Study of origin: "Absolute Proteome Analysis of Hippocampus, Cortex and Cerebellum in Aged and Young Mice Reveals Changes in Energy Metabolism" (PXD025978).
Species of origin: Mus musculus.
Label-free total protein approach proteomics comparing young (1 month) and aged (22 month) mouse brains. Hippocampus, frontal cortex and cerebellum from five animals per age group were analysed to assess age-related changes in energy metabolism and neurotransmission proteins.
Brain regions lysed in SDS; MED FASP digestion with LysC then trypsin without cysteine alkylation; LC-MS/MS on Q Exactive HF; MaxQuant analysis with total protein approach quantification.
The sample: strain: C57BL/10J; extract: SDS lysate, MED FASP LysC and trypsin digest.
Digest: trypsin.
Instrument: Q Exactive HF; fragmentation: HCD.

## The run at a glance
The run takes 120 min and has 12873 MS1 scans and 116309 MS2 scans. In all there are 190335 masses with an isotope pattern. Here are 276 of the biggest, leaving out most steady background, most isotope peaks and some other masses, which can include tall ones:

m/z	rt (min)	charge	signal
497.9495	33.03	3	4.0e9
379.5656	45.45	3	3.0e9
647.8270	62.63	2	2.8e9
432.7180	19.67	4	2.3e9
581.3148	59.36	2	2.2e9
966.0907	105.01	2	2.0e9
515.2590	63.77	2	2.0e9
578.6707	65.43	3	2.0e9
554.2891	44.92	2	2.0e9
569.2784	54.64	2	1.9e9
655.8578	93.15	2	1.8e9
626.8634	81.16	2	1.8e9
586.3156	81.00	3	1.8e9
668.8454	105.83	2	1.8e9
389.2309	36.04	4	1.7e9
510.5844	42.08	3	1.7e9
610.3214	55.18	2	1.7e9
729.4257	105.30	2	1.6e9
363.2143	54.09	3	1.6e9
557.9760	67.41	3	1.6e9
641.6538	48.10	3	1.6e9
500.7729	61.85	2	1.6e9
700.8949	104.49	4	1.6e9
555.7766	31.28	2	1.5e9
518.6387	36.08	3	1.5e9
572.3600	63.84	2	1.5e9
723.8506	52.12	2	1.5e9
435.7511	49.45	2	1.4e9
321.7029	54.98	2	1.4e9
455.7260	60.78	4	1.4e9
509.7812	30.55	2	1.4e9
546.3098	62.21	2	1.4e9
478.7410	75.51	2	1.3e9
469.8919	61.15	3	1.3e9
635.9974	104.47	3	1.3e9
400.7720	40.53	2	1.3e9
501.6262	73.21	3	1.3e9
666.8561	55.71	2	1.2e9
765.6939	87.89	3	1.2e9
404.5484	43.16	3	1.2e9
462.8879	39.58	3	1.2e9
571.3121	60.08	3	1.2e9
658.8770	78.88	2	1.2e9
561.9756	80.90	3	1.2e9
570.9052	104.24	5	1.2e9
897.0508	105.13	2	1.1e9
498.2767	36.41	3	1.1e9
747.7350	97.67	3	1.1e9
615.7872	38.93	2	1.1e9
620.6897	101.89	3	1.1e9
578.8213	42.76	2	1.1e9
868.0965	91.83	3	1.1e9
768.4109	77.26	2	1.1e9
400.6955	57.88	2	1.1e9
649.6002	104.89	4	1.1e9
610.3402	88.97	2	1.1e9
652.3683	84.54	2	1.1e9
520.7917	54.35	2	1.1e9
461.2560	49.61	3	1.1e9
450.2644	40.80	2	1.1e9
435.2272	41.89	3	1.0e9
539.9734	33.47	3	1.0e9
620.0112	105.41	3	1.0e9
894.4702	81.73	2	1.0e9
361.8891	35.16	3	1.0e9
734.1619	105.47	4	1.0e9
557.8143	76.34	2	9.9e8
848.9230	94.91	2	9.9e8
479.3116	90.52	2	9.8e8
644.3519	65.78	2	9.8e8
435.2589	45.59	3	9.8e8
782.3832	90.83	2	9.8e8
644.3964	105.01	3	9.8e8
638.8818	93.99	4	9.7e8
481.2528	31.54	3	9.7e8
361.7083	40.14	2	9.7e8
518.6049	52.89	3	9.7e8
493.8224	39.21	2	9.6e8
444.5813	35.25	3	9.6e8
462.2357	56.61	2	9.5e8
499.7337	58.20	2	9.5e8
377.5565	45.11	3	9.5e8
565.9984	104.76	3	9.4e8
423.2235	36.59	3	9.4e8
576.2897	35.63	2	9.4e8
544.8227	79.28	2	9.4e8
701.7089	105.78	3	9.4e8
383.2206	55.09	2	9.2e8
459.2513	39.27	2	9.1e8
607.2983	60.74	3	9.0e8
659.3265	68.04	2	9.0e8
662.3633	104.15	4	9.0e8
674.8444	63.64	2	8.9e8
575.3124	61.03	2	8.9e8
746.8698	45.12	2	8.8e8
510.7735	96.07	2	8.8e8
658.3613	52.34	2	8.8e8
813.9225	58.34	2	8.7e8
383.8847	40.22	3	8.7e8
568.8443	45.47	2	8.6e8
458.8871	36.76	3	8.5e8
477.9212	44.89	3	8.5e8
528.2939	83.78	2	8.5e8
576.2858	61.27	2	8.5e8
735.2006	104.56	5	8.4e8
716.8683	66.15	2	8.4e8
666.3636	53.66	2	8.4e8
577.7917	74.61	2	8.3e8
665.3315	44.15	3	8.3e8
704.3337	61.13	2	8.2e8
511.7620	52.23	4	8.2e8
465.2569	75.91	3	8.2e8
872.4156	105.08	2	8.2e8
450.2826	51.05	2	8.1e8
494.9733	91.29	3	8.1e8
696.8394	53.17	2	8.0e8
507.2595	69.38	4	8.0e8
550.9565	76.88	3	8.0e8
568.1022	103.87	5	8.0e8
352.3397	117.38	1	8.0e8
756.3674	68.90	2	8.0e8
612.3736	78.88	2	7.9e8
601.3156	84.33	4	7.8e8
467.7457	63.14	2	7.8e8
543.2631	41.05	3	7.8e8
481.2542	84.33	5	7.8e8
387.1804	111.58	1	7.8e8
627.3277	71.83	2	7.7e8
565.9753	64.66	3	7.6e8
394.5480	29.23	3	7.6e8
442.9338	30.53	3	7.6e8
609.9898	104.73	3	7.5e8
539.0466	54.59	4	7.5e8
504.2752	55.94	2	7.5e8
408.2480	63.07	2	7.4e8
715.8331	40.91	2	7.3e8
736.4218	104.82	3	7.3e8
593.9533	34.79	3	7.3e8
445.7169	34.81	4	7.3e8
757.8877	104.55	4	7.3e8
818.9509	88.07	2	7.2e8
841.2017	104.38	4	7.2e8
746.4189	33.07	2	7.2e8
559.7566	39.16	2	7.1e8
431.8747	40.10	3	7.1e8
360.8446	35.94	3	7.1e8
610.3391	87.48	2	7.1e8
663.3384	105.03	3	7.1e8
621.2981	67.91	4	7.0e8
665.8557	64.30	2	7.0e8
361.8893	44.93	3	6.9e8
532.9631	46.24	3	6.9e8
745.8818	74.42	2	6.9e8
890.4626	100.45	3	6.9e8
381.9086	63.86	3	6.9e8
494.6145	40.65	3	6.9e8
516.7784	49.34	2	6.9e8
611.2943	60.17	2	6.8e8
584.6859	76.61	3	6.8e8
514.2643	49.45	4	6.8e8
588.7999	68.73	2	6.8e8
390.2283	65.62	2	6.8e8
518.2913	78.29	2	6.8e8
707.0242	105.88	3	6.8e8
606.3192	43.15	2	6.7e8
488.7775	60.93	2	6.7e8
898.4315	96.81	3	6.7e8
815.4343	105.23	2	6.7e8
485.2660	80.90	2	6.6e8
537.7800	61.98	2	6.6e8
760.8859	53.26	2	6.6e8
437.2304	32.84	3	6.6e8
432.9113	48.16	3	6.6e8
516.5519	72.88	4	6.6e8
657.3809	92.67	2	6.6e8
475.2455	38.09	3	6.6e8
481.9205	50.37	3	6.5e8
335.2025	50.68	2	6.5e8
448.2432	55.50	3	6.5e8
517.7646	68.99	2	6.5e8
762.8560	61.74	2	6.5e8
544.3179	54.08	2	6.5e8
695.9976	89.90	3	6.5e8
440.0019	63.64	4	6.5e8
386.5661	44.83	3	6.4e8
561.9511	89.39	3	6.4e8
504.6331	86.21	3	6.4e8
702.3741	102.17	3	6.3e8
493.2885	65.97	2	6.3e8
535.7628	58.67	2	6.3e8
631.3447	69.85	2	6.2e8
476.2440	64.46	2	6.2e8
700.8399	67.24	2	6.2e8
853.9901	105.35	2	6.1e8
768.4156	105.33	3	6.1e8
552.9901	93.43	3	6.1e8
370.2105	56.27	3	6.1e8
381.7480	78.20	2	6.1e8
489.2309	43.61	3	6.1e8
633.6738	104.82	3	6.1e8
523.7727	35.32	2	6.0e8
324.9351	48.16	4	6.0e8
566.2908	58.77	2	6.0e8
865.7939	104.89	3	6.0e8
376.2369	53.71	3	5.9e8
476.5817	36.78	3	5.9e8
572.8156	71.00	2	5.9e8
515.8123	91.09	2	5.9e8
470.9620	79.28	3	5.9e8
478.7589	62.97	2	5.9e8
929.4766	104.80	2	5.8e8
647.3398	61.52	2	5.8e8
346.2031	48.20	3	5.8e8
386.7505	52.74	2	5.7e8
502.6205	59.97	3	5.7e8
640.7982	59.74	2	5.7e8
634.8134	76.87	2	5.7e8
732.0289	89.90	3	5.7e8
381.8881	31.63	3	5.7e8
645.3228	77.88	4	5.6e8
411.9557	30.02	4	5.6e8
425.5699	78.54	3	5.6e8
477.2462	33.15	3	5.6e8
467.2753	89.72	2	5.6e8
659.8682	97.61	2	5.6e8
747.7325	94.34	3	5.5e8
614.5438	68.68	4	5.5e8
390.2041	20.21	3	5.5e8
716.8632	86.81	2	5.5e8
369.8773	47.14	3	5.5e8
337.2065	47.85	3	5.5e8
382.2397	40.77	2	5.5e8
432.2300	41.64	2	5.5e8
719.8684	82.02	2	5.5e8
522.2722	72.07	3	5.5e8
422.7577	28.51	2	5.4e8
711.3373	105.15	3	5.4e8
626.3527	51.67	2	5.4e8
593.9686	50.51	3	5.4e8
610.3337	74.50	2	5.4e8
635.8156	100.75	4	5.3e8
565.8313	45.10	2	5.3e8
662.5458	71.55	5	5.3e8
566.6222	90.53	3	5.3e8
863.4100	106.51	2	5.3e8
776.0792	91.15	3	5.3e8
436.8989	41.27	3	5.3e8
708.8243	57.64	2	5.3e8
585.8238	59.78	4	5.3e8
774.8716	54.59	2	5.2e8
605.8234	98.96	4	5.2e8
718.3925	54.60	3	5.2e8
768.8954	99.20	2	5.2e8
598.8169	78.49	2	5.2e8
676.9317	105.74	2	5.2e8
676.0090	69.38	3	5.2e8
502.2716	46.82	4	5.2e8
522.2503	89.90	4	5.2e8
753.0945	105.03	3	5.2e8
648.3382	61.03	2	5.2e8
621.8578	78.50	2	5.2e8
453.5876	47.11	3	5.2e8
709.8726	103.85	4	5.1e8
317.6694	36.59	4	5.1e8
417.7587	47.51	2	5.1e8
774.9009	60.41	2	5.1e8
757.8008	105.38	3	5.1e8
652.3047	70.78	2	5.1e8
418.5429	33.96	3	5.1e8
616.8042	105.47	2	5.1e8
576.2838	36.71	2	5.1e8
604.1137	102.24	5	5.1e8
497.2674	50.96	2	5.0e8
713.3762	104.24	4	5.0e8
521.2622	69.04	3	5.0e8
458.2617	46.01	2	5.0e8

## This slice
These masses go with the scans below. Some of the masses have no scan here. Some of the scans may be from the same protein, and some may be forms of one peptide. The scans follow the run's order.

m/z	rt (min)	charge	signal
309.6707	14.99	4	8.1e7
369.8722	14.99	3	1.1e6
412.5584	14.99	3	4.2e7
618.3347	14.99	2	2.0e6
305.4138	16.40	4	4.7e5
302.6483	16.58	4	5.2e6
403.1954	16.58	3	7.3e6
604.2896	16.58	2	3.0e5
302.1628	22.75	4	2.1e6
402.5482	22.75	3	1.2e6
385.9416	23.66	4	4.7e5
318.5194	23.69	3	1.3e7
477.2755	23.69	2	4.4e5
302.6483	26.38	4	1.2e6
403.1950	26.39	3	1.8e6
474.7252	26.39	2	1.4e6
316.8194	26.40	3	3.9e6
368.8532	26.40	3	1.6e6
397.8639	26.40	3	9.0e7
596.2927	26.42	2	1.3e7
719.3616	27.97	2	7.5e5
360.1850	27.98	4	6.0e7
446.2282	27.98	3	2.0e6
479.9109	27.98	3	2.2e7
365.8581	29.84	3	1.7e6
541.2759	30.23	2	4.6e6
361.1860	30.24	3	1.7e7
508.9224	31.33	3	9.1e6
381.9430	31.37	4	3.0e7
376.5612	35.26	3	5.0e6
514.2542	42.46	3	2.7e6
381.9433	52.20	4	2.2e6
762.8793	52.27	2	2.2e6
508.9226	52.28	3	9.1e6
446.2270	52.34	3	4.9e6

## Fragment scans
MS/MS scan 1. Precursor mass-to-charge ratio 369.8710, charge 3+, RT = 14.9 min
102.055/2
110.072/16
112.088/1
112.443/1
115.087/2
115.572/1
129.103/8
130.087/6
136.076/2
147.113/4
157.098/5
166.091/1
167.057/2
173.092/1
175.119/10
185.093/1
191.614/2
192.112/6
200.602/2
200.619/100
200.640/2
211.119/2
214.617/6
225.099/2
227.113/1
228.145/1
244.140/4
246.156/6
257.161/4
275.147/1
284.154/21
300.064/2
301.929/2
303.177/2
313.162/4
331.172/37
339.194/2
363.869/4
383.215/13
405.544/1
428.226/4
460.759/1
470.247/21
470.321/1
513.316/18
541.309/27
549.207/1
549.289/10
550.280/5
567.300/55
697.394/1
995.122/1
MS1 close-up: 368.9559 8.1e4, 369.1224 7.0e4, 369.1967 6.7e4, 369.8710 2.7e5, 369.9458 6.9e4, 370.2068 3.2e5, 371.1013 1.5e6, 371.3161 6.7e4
Labelled peaks: y1 (175.119); y2 (246.156); y3 (383.215); y3^2 (192.112); y4 (470.247); y5 (567.300); y5^2 (284.154); b2 (244.140); b3 (331.172); b3^2 (166.091); b4 (428.226); b4^2 (214.617); b5 (541.309); y2-H2O (228.145); y5-H2O (549.289); y5-H2O^2 (275.147); b2-NH3 (227.113); b3-H2O (313.162); a3 (303.177); a5 (513.316); p-H2O^3 (363.869); int SP-CO (157.098); int SP (185.093); int SH (225.099); imm H (110.072); imm R-NH3 (112.088)
Assignment: SRSPLPSHAR
Confidence: 0.99
Not ruled out: -
Protein: Isoform 4 of Myelin basic protein (Mbp, P04370-4)

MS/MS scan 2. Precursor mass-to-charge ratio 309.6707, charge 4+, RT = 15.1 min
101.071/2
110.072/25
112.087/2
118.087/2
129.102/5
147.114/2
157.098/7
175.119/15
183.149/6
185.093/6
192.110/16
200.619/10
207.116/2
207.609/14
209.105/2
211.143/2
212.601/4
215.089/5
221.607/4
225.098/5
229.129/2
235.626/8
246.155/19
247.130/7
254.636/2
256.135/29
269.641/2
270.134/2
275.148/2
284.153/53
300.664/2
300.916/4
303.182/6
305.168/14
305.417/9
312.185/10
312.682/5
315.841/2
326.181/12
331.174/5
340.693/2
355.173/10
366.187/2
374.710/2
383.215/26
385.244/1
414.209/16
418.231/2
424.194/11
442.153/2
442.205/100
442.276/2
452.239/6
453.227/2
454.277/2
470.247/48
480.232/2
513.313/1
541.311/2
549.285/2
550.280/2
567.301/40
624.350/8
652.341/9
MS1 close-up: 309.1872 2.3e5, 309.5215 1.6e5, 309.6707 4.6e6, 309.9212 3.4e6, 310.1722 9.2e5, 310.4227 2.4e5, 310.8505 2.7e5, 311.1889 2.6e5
Against scan 1, this peptide measures about 128.06 Da heavier. The two peak together, so the shorter may have broken off the longer in the ion source. Shared peaks include scan 1's y1, y2, y3, y3^2, y4, y5 and y5^2.
Labelled peaks: y1 (175.119); y2 (246.155); y3 (383.215); y3^2 (192.110); y4 (470.247); y4^2 (235.626); y5 (567.301); y5^2 (284.153); y6^2 (340.693); y2-NH3 (229.129); y3-NH3 (366.187); y4-H2O (452.239); y5-H2O (549.285); y5-NH3 (550.280); y5-H2O^2 (275.148); b3-NH3 (355.173); b4-NH3 (442.205); b4-NH3^2 (221.607); b5-H2O^2 (269.641); b5-NH3^2 (270.134); b6-NH3 (652.341); b6-H2O^2 (326.181); b7-H2O^2 (374.710); a1 (101.071); p-H2O^4 (305.168); p-NH3^4 (305.417); int SP-CO (157.098); int PL-CO (183.149); int SP (185.093); int HA (209.105); int PL (211.143); int SH (225.098); int SRS (331.174); int RSPL (454.277); imm H (110.072); imm R-NH3 (112.087)
Assignment: QSRSPLPSHAR
Confidence: 0.99
Not ruled out: -
Protein: Isoform 4 of Myelin basic protein (Mbp, P04370-4)

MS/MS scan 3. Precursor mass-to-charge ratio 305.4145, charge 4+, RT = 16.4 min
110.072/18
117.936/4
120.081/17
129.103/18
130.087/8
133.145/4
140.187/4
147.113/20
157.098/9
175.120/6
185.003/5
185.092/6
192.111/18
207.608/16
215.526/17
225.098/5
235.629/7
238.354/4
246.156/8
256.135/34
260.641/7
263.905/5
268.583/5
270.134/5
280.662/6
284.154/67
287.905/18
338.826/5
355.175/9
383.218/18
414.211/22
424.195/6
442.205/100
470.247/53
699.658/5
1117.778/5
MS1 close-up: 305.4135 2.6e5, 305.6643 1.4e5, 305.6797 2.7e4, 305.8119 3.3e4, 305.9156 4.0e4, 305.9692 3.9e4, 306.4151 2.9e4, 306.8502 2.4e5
Against scan 2, this peptide measures about 17.02 Da lighter. Recurring here: scan 2's y1, y2, y3, y3^2, y4, y4^2 and y5^2.
Labelled peaks: y1 (175.120); y2 (246.156); y3 (383.218); y3^2 (192.111); y4 (470.247); y4^2 (235.629); y5^2 (284.154); b3 (355.175); b4 (442.205); b5^2 (270.134); b4-H2O (424.195); a4 (414.211); int SP-CO (157.098); int SP (185.092); int SH (225.098); imm H (110.072)
Assignment: (pyro)-QSRSPLPSHAR
Confidence: 0.99
Not ruled out: -
Protein: Isoform 4 of Myelin basic protein (Mbp, P04370-4)

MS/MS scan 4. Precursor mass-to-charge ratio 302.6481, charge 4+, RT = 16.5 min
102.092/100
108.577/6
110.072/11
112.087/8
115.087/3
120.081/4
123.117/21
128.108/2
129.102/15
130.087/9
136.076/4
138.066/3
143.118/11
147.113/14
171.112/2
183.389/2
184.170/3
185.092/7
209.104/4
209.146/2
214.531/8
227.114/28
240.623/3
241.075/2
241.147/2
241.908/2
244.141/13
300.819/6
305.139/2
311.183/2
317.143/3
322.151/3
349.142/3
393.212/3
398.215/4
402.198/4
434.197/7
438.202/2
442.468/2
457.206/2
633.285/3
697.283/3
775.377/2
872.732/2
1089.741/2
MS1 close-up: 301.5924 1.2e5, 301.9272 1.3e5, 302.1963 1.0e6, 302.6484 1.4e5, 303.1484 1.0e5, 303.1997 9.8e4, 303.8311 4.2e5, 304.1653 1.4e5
Labelled peaks: y1 (147.113); y5 (697.283); y5^2 (349.142); y7^2 (434.197); y8^3 (322.151); b2 (244.141); b4 (398.215); y1-H2O (129.102); y1-NH3 (130.087); y3-CH4SO (393.212); y5-CH4SO (633.285); y5-CH4SO^2 (317.143); y7-CH4SO^2 (402.198); b2-NH3 (227.114); int RPG (311.183); imm H (110.072); imm R-NH3 (112.087); imm Y (136.076)
Assignment: SRPGLCHM(ox)YK
Confidence: 0.99
Not ruled out: -
Protein: Isoform 4 of Myelin basic protein (Mbp, P04370-4)

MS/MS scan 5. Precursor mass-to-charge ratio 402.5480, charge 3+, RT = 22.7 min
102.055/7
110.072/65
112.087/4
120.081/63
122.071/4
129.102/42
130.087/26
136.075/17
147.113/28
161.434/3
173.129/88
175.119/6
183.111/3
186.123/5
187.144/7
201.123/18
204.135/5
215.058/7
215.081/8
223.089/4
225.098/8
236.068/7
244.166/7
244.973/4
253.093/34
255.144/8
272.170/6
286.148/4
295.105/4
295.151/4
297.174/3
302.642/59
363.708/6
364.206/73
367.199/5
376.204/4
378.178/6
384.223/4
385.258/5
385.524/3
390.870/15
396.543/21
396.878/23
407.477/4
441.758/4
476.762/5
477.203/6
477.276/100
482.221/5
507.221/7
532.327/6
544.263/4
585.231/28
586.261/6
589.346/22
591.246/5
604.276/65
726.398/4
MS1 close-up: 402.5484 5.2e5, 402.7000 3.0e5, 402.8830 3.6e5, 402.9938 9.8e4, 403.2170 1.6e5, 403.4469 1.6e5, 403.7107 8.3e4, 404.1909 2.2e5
Labelled peaks: y1 (175.119); y2 (272.170); y3 (385.258); y4 (532.327); y5 (589.346); y6 (726.398); y6^2 (363.708); y7^2 (441.758); y8^2 (477.276); y9^3 (364.206); b2 (253.093); y2-NH3 (255.144); a2 (225.098); p-H2O^3 (396.543); p-NH3^3 (396.878); imm H (110.072); imm R-NH3 (112.087); imm F (120.081)
Assignment: DHARHGFLPR
Confidence: 0.99
Not ruled out: -
Protein: Isoform 4 of Myelin basic protein (Mbp, P04370-4) (or a close relative)

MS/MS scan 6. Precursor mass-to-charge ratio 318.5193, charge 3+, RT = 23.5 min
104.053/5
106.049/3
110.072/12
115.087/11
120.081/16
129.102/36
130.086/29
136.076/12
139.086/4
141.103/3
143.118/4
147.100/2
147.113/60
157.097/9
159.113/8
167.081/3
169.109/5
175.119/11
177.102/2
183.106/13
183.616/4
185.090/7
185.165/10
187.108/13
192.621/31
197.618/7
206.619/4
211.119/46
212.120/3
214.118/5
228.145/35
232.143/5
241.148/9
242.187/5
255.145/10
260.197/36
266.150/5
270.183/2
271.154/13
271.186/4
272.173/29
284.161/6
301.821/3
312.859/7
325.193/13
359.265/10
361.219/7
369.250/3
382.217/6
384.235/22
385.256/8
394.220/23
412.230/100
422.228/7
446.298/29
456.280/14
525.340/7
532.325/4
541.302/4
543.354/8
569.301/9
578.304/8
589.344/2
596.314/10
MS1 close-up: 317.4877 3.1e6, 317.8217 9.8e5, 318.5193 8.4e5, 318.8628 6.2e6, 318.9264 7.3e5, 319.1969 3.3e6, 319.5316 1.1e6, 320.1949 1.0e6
Against scan 5, the neutral mass is about 252.09 Da lighter. Shared peaks include scan 5's y1, y2, y3, y4 and y5.
Labelled peaks: y1 (175.119); y2 (272.173); y3 (385.256); y4 (532.325); y5 (589.344); b2 (228.145); b3^2 (183.106); b4 (422.228); b5 (569.301); y2-NH3 (255.145); b2-NH3 (211.119); a5 (541.302); imm H (110.072); imm F (120.081); b2-NH3+i (212.120)
Assignment: ARHGFLPR
Confidence: 0.99
Not ruled out: -
Protein: Isoform 4 of Myelin basic protein (Mbp, P04370-4) (or a close relative)

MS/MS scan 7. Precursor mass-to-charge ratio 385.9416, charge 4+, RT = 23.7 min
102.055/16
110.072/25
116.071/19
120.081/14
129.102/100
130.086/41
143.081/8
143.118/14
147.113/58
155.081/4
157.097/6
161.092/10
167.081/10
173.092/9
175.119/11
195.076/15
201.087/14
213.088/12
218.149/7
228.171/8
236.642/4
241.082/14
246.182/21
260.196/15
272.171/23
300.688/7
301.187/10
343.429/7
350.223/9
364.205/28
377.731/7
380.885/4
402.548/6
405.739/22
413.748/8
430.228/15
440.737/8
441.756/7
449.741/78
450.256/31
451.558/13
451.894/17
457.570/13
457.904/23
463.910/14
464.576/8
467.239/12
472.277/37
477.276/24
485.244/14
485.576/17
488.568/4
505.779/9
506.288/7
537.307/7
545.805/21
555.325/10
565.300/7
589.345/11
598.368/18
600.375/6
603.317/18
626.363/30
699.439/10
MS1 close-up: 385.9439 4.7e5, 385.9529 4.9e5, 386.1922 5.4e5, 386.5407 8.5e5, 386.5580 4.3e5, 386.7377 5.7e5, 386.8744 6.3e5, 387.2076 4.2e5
Against scan 5, the neutral mass is about 335.12 Da heavier. The peaks in common include that scan's y1, y2, y5, y7^2, y8^2 and y9^3.
Labelled peaks: y1 (175.119); y2 (272.171); y5 (589.345); y7^2 (441.756); y8^2 (477.276); y9^2 (545.805); y9^3 (364.205); y10^2 (603.317); y10^3 (402.548); y11^3 (451.558); y12^3 (485.244); a2 (161.092); imm H (110.072); imm F (120.081); y11^3+i (451.894); y12^3+i (485.576)
Assignment: STM(ox)DHARHGFLPR
Confidence: 0.99
Not ruled out: -
Protein: Isoform 4 of Myelin basic protein (Mbp, P04370-4) (or a close relative)

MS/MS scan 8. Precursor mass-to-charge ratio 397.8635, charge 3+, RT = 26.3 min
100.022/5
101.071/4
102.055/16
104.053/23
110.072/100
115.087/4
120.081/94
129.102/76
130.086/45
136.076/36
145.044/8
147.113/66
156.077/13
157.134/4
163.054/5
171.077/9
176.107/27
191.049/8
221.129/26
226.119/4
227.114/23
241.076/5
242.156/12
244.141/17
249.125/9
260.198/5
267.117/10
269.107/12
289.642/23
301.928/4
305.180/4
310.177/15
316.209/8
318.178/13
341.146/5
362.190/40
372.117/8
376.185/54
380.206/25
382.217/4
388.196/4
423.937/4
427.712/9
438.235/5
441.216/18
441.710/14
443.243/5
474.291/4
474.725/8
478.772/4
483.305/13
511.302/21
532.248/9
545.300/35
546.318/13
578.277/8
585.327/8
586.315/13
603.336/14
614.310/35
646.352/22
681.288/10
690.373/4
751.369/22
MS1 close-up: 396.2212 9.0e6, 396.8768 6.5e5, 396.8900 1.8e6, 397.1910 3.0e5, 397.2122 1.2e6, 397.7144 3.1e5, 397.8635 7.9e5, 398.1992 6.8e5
Compared with scan 4, this peptide measures about 15.99 Da lighter. Recurring here: that scan's b2 and y1. Shifted by that mass, divided by the ion's charge: scan 4's y5 to 681.288, y5^2 to 341.146.
Labelled peaks: y1 (147.113); y2 (310.177); y3 (441.216); y4 (578.277); y4^2 (289.642); y5 (681.288); y5^2 (341.146); y8^2 (474.725); b2 (244.141); b5 (511.302); b6 (614.310); b7 (751.369); b7^2 (376.185); b8^2 (441.710); y1-H2O (129.102); y1-NH3 (130.086); b2-NH3 (227.114); b4-H2O (380.206); a5 (483.305); a6 (586.315); int CH (241.076); int HM (269.107); int CHM (372.117); imm M (104.053); imm H (110.072); imm Y (136.076)
Assignment: SRPGLCHMYK
Confidence: 0.99
Not ruled out: -
Protein: Isoform 4 of Myelin basic protein (Mbp, P04370-4)

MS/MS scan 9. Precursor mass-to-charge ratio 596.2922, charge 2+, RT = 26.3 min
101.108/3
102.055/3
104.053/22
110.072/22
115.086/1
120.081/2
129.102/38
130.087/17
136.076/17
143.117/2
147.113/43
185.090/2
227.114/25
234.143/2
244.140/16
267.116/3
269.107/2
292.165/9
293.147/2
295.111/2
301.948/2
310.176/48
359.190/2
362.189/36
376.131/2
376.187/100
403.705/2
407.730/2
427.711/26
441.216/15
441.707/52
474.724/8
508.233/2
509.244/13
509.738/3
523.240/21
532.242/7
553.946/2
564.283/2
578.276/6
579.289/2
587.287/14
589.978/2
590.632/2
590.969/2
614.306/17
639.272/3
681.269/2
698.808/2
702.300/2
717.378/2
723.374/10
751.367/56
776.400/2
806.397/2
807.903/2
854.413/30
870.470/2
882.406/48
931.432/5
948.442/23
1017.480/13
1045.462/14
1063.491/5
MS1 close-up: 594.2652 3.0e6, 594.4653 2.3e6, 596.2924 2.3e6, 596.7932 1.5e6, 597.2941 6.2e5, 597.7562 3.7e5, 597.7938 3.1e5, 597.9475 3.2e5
The same neutral mass as scan 8, at another charge and at about the same time. The peaks in common include that scan's b7, b7^2, b8^2, y1, y2, y3, y4 and y8^2.
Labelled peaks: y1 (147.113); y2 (310.176); y3 (441.216); y4 (578.276); y8 (948.442); y8^2 (474.724); b2 (244.140); b6 (614.306); b7 (751.367); b7^2 (376.187); b8 (882.406); b8^2 (441.707); b9 (1045.462); b9^2 (523.240); y1-H2O (129.102); y1-NH3 (130.087); y2-H2O (292.165); y2-NH3 (293.147); b2-NH3 (227.114); a7 (723.374); a8 (854.413); a9 (1017.480); p-H2O^2 (587.287); int MY-CO (267.116); int HM (269.107); int MY (295.111); int PGLCH (508.233); int PGLCHM (639.272); imm K (101.108); imm M (104.053); imm H (110.072); imm Y (136.076)
Assignment: SRPGLCHMYK
Confidence: 0.99
Not ruled out: -
Protein: Isoform 4 of Myelin basic protein (Mbp, P04370-4)

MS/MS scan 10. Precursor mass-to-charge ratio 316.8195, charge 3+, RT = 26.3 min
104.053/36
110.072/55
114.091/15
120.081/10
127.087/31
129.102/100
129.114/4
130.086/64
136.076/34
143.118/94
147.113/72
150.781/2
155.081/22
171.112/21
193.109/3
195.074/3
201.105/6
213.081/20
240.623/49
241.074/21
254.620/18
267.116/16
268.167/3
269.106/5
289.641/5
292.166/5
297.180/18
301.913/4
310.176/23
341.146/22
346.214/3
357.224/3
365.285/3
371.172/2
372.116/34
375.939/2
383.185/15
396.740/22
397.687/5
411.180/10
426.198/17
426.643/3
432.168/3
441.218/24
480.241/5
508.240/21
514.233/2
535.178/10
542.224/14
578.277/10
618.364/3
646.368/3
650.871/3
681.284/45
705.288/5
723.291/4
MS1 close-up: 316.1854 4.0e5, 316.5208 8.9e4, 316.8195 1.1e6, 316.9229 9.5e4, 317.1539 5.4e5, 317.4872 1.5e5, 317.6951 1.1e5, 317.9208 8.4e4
Compared with scan 8, this peptide measures about 243.13 Da lighter. The peaks in common include scan 8's y1, y2, y3, y4, y4^2, y5 and y5^2. Moved by the same mass, divided by the ion's charge: that scan's b5 to 268.167 (b3 here), b6 to 371.172 (b4 here), b7 to 508.240 (b5 here), b7^2 to 254.620 (b5^2 here).
Labelled peaks: y1 (147.113); y2 (310.176); y3 (441.218); y4 (578.277); y4^2 (289.641); y5 (681.284); y5^2 (341.146); y6^2 (397.687); y7^2 (426.198); b2 (155.081); b3 (268.167); b4 (371.172); b5 (508.240); b5^2 (254.620); y1-H2O (129.102); y1-NH3 (130.086); y2-H2O (292.166); a2 (127.087); a5 (480.241); int GL-CO (143.118); int GL (171.112); int CH-CO (213.081); int CH (241.074); int HM (269.106); int CHM (372.116); int GLCH (411.180); int HMY (432.168); int CHMY (535.178); imm M (104.053); imm H (110.072); imm Y (136.076)
Assignment: PGLCHMYK
Confidence: 0.99
Not ruled out: -
Protein: Isoform 4 of Myelin basic protein (Mbp, P04370-4)

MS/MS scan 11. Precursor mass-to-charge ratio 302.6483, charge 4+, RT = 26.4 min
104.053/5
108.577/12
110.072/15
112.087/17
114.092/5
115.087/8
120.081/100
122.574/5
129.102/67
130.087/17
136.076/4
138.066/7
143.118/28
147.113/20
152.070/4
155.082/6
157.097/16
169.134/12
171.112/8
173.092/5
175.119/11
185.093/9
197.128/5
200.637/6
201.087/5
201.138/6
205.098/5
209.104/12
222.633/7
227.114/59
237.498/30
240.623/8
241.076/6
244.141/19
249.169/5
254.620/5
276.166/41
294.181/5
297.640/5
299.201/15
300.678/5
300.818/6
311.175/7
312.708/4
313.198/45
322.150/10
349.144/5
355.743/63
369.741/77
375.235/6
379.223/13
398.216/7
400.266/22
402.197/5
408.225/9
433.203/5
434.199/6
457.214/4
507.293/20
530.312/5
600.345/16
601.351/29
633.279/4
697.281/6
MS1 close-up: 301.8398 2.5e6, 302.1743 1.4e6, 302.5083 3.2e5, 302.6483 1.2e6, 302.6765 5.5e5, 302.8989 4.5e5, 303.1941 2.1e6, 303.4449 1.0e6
Same precursor as scan 4, but 10 min later. The peaks in common include scan 4's b2, b4, y1, y5, y5^2, y7^2 and y8^3.
Labelled peaks: y1 (147.113); y3 (457.214); y4^2 (297.640); y5 (697.281); y5^2 (349.144); y7^2 (434.199); y8^3 (322.150); b2 (244.141); b2^2 (122.574); b4 (398.216); y1-H2O (129.102); y1-NH3 (130.087); y5-CH4SO (633.279); y7-CH4SO^2 (402.197); b2-NH3 (227.114); a3 (313.198); imm M (104.053); imm H (110.072); imm R-NH3 (112.087); imm Y (136.076)
Assignment: SRPGLCHM(ox)YK
Confidence: 0.99
Not ruled out: -
Protein: Isoform 4 of Myelin basic protein (Mbp, P04370-4)

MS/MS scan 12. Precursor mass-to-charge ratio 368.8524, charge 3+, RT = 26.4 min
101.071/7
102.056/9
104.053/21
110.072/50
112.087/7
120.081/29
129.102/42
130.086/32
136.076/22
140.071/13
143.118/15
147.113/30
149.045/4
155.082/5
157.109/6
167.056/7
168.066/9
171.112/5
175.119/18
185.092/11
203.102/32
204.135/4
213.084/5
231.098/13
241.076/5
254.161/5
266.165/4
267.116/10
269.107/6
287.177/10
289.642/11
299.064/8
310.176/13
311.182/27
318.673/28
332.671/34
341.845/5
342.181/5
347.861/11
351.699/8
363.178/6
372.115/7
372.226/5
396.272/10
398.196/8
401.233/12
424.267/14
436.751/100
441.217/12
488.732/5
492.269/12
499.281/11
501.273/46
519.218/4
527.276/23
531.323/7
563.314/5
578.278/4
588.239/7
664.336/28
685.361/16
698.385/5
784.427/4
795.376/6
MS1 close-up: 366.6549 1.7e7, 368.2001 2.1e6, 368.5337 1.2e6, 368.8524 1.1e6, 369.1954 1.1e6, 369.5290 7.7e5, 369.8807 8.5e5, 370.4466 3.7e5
Relative to scan 8, the neutral mass is about 87.03 Da lighter. The two peak together, so the shorter may have broken off the longer in the ion source. Shared peaks include that scan's y1, y2, y3, y4 and y4^2. Moved by the same mass, divided by the ion's charge: scan 8's b5 to 424.267 (b4 here), b6 to 527.276 (b5 here), b7 to 664.336 (b6 here), b7^2 to 332.671 (b6^2 here).
Labelled peaks: y1 (147.113); y2 (310.176); y3 (441.217); y4 (578.278); y4^2 (289.642); b2 (254.161); b3 (311.182); b4 (424.267); b5 (527.276); b6 (664.336); b6^2 (332.671); b7 (795.376); y1-H2O (129.102); y1-NH3 (130.086); a4 (396.272); a5 (499.281); p-NH3^3 (363.178); int CHM (372.115); imm M (104.053); imm H (110.072); imm R-NH3 (112.087); imm Y (136.076)
Assignment: RPGLCHMYK
Confidence: 0.99
Not ruled out: -
Protein: Isoform 4 of Myelin basic protein (Mbp, P04370-4)

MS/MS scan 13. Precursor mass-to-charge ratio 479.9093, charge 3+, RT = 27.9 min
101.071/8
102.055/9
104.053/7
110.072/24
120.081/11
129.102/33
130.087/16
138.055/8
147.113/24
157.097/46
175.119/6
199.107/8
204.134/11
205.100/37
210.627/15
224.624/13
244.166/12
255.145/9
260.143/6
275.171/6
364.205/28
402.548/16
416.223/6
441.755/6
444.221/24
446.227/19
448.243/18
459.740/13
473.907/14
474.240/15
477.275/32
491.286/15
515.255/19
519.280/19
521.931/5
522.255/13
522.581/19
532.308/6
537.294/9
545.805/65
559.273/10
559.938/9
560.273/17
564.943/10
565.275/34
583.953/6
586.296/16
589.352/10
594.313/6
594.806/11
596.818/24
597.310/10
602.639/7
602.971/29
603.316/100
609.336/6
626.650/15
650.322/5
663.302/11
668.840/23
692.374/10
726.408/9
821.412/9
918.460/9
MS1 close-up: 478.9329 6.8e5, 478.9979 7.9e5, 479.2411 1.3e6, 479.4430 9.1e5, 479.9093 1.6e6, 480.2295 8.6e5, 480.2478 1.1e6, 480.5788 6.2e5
Compared with scan 5, the neutral mass is about 232.08 Da heavier. Recurring here: that scan's y1, y5, y6, y7^2, y8^2 and y9^3.
Labelled peaks: y1 (175.119); y5 (589.352); y6 (726.408); y7^2 (441.755); y8^2 (477.275); y9^2 (545.805); y9^3 (364.205); y10^2 (603.316); y10^3 (402.548); y11^2 (668.840); y11^3 (446.227); y2-NH3 (255.145); y9-NH3^2 (537.294); y10-H2O^2 (594.313); y10-NH3^2 (594.806); a2 (205.100); p-H2O^3 (473.907); p-NH3^3 (474.240); imm M (104.053); imm H (110.072); imm F (120.081)
Assignment: TMDHARHGFLPR
Confidence: 0.99
Not ruled out: -
Protein: Isoform 4 of Myelin basic protein (Mbp, P04370-4) (or a close relative)

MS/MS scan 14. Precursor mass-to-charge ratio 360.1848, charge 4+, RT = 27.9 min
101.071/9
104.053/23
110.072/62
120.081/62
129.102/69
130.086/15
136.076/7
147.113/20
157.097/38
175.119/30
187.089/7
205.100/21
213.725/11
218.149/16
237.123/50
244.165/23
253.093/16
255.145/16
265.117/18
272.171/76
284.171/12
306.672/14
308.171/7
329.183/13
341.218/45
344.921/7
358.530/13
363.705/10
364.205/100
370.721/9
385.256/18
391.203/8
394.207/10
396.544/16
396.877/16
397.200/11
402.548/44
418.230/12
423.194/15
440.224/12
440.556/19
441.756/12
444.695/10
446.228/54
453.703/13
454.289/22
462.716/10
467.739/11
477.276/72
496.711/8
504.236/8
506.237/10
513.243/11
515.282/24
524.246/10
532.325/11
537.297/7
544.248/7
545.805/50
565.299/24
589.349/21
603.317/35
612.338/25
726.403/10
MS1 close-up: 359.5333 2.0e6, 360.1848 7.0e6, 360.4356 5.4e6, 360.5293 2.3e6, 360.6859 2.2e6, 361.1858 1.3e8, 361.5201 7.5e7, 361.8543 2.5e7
Same neutral mass as scan 13, at another charge and at about the same time. Shared peaks include scan 13's y6, y7^2, y8^2, y9^2, y9^3, y10^2, y10^3 and y11^3.
Labelled peaks: y1 (175.119); y2 (272.171); y3 (385.256); y4 (532.325); y5 (589.349); y6 (726.403); y6^2 (363.705); y7^2 (441.756); y8^2 (477.276); y9^2 (545.805); y9^3 (364.205); y10^2 (603.317); y10^3 (402.548); y11^3 (446.228); b8^2 (453.703); y2-NH3 (255.145); b8-H2O^2 (444.695); a2 (205.100); int DH (253.093); imm M (104.053); imm H (110.072); imm F (120.081)
Assignment: TMDHARHGFLPR
Confidence: 0.99
Not ruled out: -
Protein: Isoform 4 of Myelin basic protein (Mbp, P04370-4) (or a close relative)

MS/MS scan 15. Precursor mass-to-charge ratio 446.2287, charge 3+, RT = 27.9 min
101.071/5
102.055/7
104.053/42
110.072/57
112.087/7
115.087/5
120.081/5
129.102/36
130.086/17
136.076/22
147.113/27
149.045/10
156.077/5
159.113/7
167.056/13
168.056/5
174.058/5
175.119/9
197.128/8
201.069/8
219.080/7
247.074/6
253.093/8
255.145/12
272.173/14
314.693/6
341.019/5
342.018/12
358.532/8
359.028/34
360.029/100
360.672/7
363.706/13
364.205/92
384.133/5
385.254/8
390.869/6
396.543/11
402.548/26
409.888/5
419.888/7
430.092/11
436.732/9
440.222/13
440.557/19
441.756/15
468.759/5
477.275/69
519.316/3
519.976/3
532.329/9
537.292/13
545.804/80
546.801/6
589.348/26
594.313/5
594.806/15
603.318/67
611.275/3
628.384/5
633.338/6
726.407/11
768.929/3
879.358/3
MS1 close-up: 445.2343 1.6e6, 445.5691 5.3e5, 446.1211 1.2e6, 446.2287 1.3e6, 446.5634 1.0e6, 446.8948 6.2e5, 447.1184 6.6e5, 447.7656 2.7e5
Compared with scan 13, the neutral mass is about 101.04 Da lighter. The two peak together, so the shorter may have broken off the longer in the ion source. The peaks in common include that scan's y5, y6, y7^2, y8^2, y9^2, y9^3, y10^2 and y10^3.
Labelled peaks: y1 (175.119); y2 (272.173); y3 (385.254); y4 (532.329); y5 (589.348); y6 (726.407); y6^2 (363.706); y7^2 (441.756); y8^2 (477.275); y9^2 (545.804); y9^3 (364.205); y10^2 (603.318); y10^3 (402.548); b2 (247.074); b3 (384.133); b5 (611.275); y2-NH3 (255.145); y8-NH3^2 (468.759); y9-NH3^2 (537.292); y10-H2O^2 (594.313); y10-NH3^2 (594.806); a2 (219.080); p-H2O^3 (440.222); p-NH3^3 (440.557); int DH (253.093); imm M (104.053); imm H (110.072); imm R-NH3 (112.087); imm F (120.081)
Assignment: MDHARHGFLPR
Confidence: 0.99
Not ruled out: -
Protein: Isoform 4 of Myelin basic protein (Mbp, P04370-4) (or a close relative)

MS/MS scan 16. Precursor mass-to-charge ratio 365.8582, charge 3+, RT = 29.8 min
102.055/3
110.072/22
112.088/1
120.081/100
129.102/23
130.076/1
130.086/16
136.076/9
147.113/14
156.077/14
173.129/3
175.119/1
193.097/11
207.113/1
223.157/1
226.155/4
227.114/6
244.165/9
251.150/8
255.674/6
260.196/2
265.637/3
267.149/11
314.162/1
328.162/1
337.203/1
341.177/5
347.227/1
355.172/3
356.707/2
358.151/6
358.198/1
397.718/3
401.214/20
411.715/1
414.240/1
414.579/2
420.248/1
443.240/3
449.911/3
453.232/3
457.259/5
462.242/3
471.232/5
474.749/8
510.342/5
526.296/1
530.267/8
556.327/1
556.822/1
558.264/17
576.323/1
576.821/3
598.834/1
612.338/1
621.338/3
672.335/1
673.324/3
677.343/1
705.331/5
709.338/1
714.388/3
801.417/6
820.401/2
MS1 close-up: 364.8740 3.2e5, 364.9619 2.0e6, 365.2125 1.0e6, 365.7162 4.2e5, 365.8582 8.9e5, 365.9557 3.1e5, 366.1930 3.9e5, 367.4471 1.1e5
Labelled peaks: y1 (147.113); y2 (244.165); y7 (714.388); y8 (801.417); y8^2 (401.214); y9^2 (474.749); y1-H2O (129.102); y1-NH3 (130.086); y2-H2O (226.155); a2 (267.149); imm F (120.081)
Assignment: FFSGDR(me)GAPK
Confidence: 0.75
Not ruled out: FFSGD(me)RGAPK (0.10)
Too few site-determining ions to place the modification firmly.
Protein: Isoform 4 of Myelin basic protein (Mbp, P04370-4) (or a close relative)

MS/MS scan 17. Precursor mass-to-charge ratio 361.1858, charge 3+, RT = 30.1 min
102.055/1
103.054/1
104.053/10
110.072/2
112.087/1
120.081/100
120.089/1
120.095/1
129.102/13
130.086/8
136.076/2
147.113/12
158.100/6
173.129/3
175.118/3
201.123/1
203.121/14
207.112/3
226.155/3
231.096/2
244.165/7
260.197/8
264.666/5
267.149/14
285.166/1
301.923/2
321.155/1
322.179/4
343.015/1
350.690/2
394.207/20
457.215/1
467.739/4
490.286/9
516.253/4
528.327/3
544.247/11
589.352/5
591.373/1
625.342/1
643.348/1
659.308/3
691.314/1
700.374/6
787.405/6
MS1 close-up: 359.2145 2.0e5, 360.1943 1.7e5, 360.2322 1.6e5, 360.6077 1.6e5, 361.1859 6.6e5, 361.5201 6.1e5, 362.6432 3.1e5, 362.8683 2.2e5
Labelled peaks: y1 (147.113); y2 (244.165); y5 (528.327); y5^2 (264.666); y6 (643.348); y6^2 (322.179); y7 (700.374); y7^2 (350.690); y8 (787.405); y8^2 (394.207); y9^2 (467.739); y1-H2O (129.102); y1-NH3 (130.086); y2-H2O (226.155); y6-H2O (625.342); a2 (267.149); int RGA (285.166); imm R-NH3 (112.087); imm F (120.081)
Assignment: FFSGDRGAPK
Confidence: 0.99
Not ruled out: -
Protein: Isoform 4 of Myelin basic protein (Mbp, P04370-4) (or a close relative)

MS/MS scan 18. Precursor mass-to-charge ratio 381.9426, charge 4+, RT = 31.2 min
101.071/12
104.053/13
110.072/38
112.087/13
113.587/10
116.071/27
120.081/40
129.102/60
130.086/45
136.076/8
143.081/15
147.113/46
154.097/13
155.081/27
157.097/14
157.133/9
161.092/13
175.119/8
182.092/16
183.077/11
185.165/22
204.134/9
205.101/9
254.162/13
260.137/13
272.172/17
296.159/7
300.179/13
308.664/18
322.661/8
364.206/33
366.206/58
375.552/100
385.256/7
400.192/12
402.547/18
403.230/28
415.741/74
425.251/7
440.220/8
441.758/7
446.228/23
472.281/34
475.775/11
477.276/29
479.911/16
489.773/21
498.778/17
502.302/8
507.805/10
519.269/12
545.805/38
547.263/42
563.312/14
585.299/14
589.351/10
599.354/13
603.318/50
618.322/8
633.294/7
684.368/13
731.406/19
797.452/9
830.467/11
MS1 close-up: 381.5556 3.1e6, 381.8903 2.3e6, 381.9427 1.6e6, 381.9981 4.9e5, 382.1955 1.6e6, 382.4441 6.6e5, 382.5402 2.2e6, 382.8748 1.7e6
Against scan 7, the neutral mass is about 16.00 Da lighter. The peaks in common include scan 7's y2, y5, y7^2, y8^2, y9^2, y9^3, y10^2 and y10^3. Shifted by that mass, divided by the ion's charge: scan 7's y11^3 to 446.228, y12^3 to 479.911.
Labelled peaks: y1 (175.119); y2 (272.172); y3 (385.256); y5 (589.351); y7^2 (441.758); y8^2 (477.276); y9^2 (545.805); y9^3 (364.206); y10^2 (603.318); y10^3 (402.547); y11^3 (446.228); y12^3 (479.911); y2-H2O (254.162); a2 (161.092); imm M (104.053); imm H (110.072); imm R-NH3 (112.087); imm F (120.081)
Assignment: STMDHARHGFLPR
Confidence: 0.99
Not ruled out: -
Protein: Isoform 4 of Myelin basic protein (Mbp, P04370-4) (or a close relative)

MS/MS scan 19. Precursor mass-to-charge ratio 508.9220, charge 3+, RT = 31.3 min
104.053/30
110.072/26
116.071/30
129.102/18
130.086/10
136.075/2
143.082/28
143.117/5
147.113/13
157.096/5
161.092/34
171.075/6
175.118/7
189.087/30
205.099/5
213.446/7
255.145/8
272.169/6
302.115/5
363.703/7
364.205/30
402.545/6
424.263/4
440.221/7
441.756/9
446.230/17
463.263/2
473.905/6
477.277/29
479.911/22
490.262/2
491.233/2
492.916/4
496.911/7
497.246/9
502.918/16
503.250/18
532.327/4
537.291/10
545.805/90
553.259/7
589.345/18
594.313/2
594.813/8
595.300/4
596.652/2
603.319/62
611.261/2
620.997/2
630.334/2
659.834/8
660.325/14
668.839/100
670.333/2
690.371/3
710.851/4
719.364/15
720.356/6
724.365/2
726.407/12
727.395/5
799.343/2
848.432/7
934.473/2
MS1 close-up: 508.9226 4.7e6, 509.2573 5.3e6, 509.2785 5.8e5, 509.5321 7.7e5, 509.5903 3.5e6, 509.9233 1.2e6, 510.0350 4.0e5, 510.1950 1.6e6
Same neutral mass as scan 18, in a different charge state and at about the same time. Recurring here: scan 18's y5, y7^2, y8^2, y9^2, y10^2, y10^3, y11^3 and y12^3.
Labelled peaks: y1 (175.118); y2 (272.169); y4 (532.327); y5 (589.345); y6 (726.407); y6^2 (363.703); y7^2 (441.756); y8^2 (477.277); y9^2 (545.805); y10^2 (603.319); y10^3 (402.545); y11^2 (668.839); y11^3 (446.230); y12^2 (719.364); y12^3 (479.911); b2 (189.087); b7 (799.343); y2-NH3 (255.145); y9-NH3^2 (537.291); y10-H2O^2 (594.313); y10-NH3^2 (594.813); y11-H2O^2 (659.834); y11-NH3^2 (660.325); y12-NH3^2 (710.851); b2-H2O (171.075); b3-H2O (302.115); a2 (161.092); p-H2O^3 (502.918); p-NH3^3 (503.250); int GF (205.099); imm M (104.053); imm H (110.072)
Assignment: STMDHARHGFLPR
Confidence: 0.99
Not ruled out: -
Protein: Isoform 4 of Myelin basic protein (Mbp, P04370-4) (or a close relative)

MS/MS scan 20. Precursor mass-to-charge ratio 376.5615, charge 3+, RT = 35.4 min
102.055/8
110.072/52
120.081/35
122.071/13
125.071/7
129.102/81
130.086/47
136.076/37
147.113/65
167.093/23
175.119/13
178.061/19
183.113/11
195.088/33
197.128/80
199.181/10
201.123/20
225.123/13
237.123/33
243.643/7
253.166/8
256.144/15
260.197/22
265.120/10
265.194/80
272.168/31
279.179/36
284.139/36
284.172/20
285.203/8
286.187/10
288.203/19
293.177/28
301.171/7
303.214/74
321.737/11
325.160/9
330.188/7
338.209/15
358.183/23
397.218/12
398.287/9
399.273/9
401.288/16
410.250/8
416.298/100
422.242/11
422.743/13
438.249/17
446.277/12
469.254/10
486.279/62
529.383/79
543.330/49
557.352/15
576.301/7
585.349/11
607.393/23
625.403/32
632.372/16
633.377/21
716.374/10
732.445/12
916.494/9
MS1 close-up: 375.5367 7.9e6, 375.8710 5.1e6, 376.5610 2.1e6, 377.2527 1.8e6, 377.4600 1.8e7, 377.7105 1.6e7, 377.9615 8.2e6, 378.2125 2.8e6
Labelled peaks: y1 (147.113); y2 (260.197); y3 (446.277); y4 (543.330); y4^2 (272.168); b4 (358.183); b5 (486.279); b5^2 (243.643); b6 (585.349); b6^2 (293.177); y1-H2O (129.102); y1-NH3 (130.086); b3-NH3 (284.139); b5-NH3 (469.254); b6-H2O^2 (284.172); a4 (330.188); a6 (557.352)
Assignment: RGSGKVPWLK
Confidence: 0.99
Not ruled out: -
Protein: Isoform 4 of Myelin basic protein (Mbp, P04370-4)

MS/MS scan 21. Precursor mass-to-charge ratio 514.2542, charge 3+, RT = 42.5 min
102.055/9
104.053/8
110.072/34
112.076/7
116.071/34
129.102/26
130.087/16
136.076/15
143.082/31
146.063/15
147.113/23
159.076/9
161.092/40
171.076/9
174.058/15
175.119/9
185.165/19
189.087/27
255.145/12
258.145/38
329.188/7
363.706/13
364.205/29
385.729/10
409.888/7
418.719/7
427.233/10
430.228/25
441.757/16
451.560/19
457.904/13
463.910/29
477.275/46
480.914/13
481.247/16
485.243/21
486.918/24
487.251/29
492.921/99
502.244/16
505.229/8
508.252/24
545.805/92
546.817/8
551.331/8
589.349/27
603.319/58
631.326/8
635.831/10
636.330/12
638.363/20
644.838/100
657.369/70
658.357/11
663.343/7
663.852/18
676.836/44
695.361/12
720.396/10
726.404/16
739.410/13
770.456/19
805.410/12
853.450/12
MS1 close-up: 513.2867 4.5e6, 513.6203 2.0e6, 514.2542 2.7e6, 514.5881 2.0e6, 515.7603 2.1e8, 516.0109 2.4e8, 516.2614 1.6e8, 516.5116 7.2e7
The same neutral mass as scan 7, in a different charge state, but 19 min later. Recurring here: that scan's y1, y5, y7^2, y8^2, y9^2, y10^2, y11^3 and y12^3.
Labelled peaks: y1 (175.119); y5 (589.349); y6 (726.404); y6^2 (363.706); y7^2 (441.757); y8^2 (477.275); y9^2 (545.805); y10^2 (603.319); y11^2 (676.836); y11^3 (451.560); y12^3 (485.243); b2 (189.087); y2-NH3 (255.145); y11-CH4SO^2 (644.838); b2-H2O (171.076); a2 (161.092); p-CH4SO^3 (492.921); p-H2O^3 (508.252); imm M (104.053); imm H (110.072)
Assignment: STM(ox)DHARHGFLPR
Confidence: 0.99
Not ruled out: -
Protein: Isoform 4 of Myelin basic protein (Mbp, P04370-4) (or a close relative)

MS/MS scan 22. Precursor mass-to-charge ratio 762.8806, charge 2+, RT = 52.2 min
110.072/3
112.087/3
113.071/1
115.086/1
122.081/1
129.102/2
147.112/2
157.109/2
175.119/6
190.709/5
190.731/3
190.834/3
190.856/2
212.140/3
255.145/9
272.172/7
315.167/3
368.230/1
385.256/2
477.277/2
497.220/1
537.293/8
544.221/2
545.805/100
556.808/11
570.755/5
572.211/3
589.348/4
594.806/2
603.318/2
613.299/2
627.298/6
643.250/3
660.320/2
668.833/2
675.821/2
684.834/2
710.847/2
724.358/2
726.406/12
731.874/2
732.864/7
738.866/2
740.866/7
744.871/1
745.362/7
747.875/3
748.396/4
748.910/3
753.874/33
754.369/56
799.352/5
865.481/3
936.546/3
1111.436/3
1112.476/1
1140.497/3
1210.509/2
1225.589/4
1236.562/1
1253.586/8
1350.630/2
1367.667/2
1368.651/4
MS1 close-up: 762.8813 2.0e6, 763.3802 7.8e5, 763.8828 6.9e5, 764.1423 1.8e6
Same neutral mass as scan 19, in a different charge state, but 21 min later. Shared peaks include scan 19's y1, y2, y5, y6, y8^2, y9^2, y10^2 and y11^2.
Labelled peaks: y1 (175.119); y2 (272.172); y3 (385.256); y5 (589.348); y6 (726.406); y8^2 (477.277); y9^2 (545.805); y10^2 (603.318); y11^2 (668.833); b5 (572.211); b6 (643.250); b7 (799.352); b9^2 (497.220); b10 (1140.497); b10^2 (570.755); b11 (1253.586); b11^2 (627.298); b12 (1350.630); b12^2 (675.821); y1-H2O (157.109); y2-NH3 (255.145); y3-NH3 (368.230); y7-NH3 (865.481); y9-NH3^2 (537.293); y10-NH3^2 (594.806); y11-NH3^2 (660.320); y12-NH3^2 (710.847); b11-NH3 (1236.562); a5 (544.221); a11 (1225.589); p-H2O^2 (753.874); p-NH3^2 (754.369); imm H (110.072); imm R-NH3 (112.087)
Assignment: STMDHARHGFLPR
Confidence: 0.99
Not ruled out: -
Protein: Isoform 4 of Myelin basic protein (Mbp, P04370-4) (or a close relative)

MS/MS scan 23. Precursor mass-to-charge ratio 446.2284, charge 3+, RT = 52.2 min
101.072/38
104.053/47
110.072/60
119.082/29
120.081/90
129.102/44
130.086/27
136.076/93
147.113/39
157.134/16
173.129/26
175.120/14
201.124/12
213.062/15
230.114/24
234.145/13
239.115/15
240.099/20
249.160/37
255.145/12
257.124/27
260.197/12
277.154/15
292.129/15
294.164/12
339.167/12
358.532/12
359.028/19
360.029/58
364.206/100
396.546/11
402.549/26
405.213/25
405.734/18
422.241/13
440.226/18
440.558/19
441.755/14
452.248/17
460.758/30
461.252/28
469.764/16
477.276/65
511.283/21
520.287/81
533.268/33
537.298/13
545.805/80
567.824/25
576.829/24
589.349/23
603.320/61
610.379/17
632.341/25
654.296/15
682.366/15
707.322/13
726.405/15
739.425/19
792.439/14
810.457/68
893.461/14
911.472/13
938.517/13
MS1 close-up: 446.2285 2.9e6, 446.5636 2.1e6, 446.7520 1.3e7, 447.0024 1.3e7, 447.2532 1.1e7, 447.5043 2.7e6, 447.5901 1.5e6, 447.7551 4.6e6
Same precursor as scan 15, but 24 min later. Shared peaks include that scan's y5, y6, y7^2, y8^2, y9^2, y9^3, y10^2 and y10^3.
Labelled peaks: y1 (175.120); y5 (589.349); y6 (726.405); y7^2 (441.755); y8^2 (477.276); y9^2 (545.805); y9^3 (364.206); y10^2 (603.320); y10^3 (402.549); y2-NH3 (255.145); y9-NH3^2 (537.298); p-H2O^3 (440.226); p-NH3^3 (440.558); imm M (104.053); imm H (110.072); imm F (120.081)
Assignment: MDHARHGFLPR
Confidence: 0.99
Not ruled out: -
Protein: Isoform 4 of Myelin basic protein (Mbp, P04370-4) (or a close relative)

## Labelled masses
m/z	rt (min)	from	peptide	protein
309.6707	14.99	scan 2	QSRSPLPSHAR	Mbp
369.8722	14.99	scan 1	SRSPLPSHAR	Mbp
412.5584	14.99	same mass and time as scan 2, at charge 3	QSRSPLPSHAR	Mbp
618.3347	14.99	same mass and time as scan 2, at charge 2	QSRSPLPSHAR	Mbp
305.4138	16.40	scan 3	(pyro)-QSRSPLPSHAR	Mbp
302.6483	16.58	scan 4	SRPGLCHM(ox)YK	Mbp
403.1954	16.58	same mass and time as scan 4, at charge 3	SRPGLCHM(ox)YK	Mbp
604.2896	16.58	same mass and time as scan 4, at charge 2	SRPGLCHM(ox)YK	Mbp
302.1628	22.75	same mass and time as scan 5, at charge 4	DHARHGFLPR	Mbp (or a close relative)
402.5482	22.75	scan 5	DHARHGFLPR	Mbp (or a close relative)
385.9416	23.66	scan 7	STM(ox)DHARHGFLPR	Mbp (or a close relative)
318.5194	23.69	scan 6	ARHGFLPR	Mbp (or a close relative)
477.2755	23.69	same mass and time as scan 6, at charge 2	ARHGFLPR	Mbp (or a close relative)
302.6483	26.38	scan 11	SRPGLCHM(ox)YK	Mbp
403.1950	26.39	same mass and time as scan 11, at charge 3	SRPGLCHM(ox)YK	Mbp
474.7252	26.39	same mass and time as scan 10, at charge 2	PGLCHMYK	Mbp
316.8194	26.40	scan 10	PGLCHMYK	Mbp
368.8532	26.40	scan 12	RPGLCHMYK	Mbp
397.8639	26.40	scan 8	SRPGLCHMYK	Mbp
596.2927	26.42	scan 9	SRPGLCHMYK	Mbp
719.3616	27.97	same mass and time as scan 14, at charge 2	TMDHARHGFLPR	Mbp (or a close relative)
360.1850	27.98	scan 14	TMDHARHGFLPR	Mbp (or a close relative)
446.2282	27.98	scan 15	MDHARHGFLPR	Mbp (or a close relative)
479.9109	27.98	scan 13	TMDHARHGFLPR	Mbp (or a close relative)
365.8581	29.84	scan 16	FFSGDR(me)GAPK (site uncertain)	Mbp (or a close relative)
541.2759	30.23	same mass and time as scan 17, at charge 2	FFSGDRGAPK	Mbp (or a close relative)
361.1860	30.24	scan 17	FFSGDRGAPK	Mbp (or a close relative)
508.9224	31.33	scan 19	STMDHARHGFLPR	Mbp (or a close relative)
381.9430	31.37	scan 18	STMDHARHGFLPR	Mbp (or a close relative)
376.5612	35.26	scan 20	RGSGKVPWLK	Mbp
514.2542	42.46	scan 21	STM(ox)DHARHGFLPR	Mbp (or a close relative)
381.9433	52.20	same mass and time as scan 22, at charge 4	STMDHARHGFLPR	Mbp (or a close relative)
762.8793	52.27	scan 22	STMDHARHGFLPR	Mbp (or a close relative)
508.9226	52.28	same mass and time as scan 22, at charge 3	STMDHARHGFLPR	Mbp (or a close relative)
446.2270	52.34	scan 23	MDHARHGFLPR	Mbp (or a close relative)

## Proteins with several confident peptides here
- Scans 1, 2, 3, 4, 5, 6, 7, 8, 9, 10, 11, 12, 13, 14, 15, 16, 17, 18, 19, 20, 21, 22 and 23: 12 peptides of Isoform 4 of Myelin basic protein (Mbp, P04370-4). These scans cover residues 18-30 and 43-83 of its 195 residues. 6 of the peptides could also come from a close relative.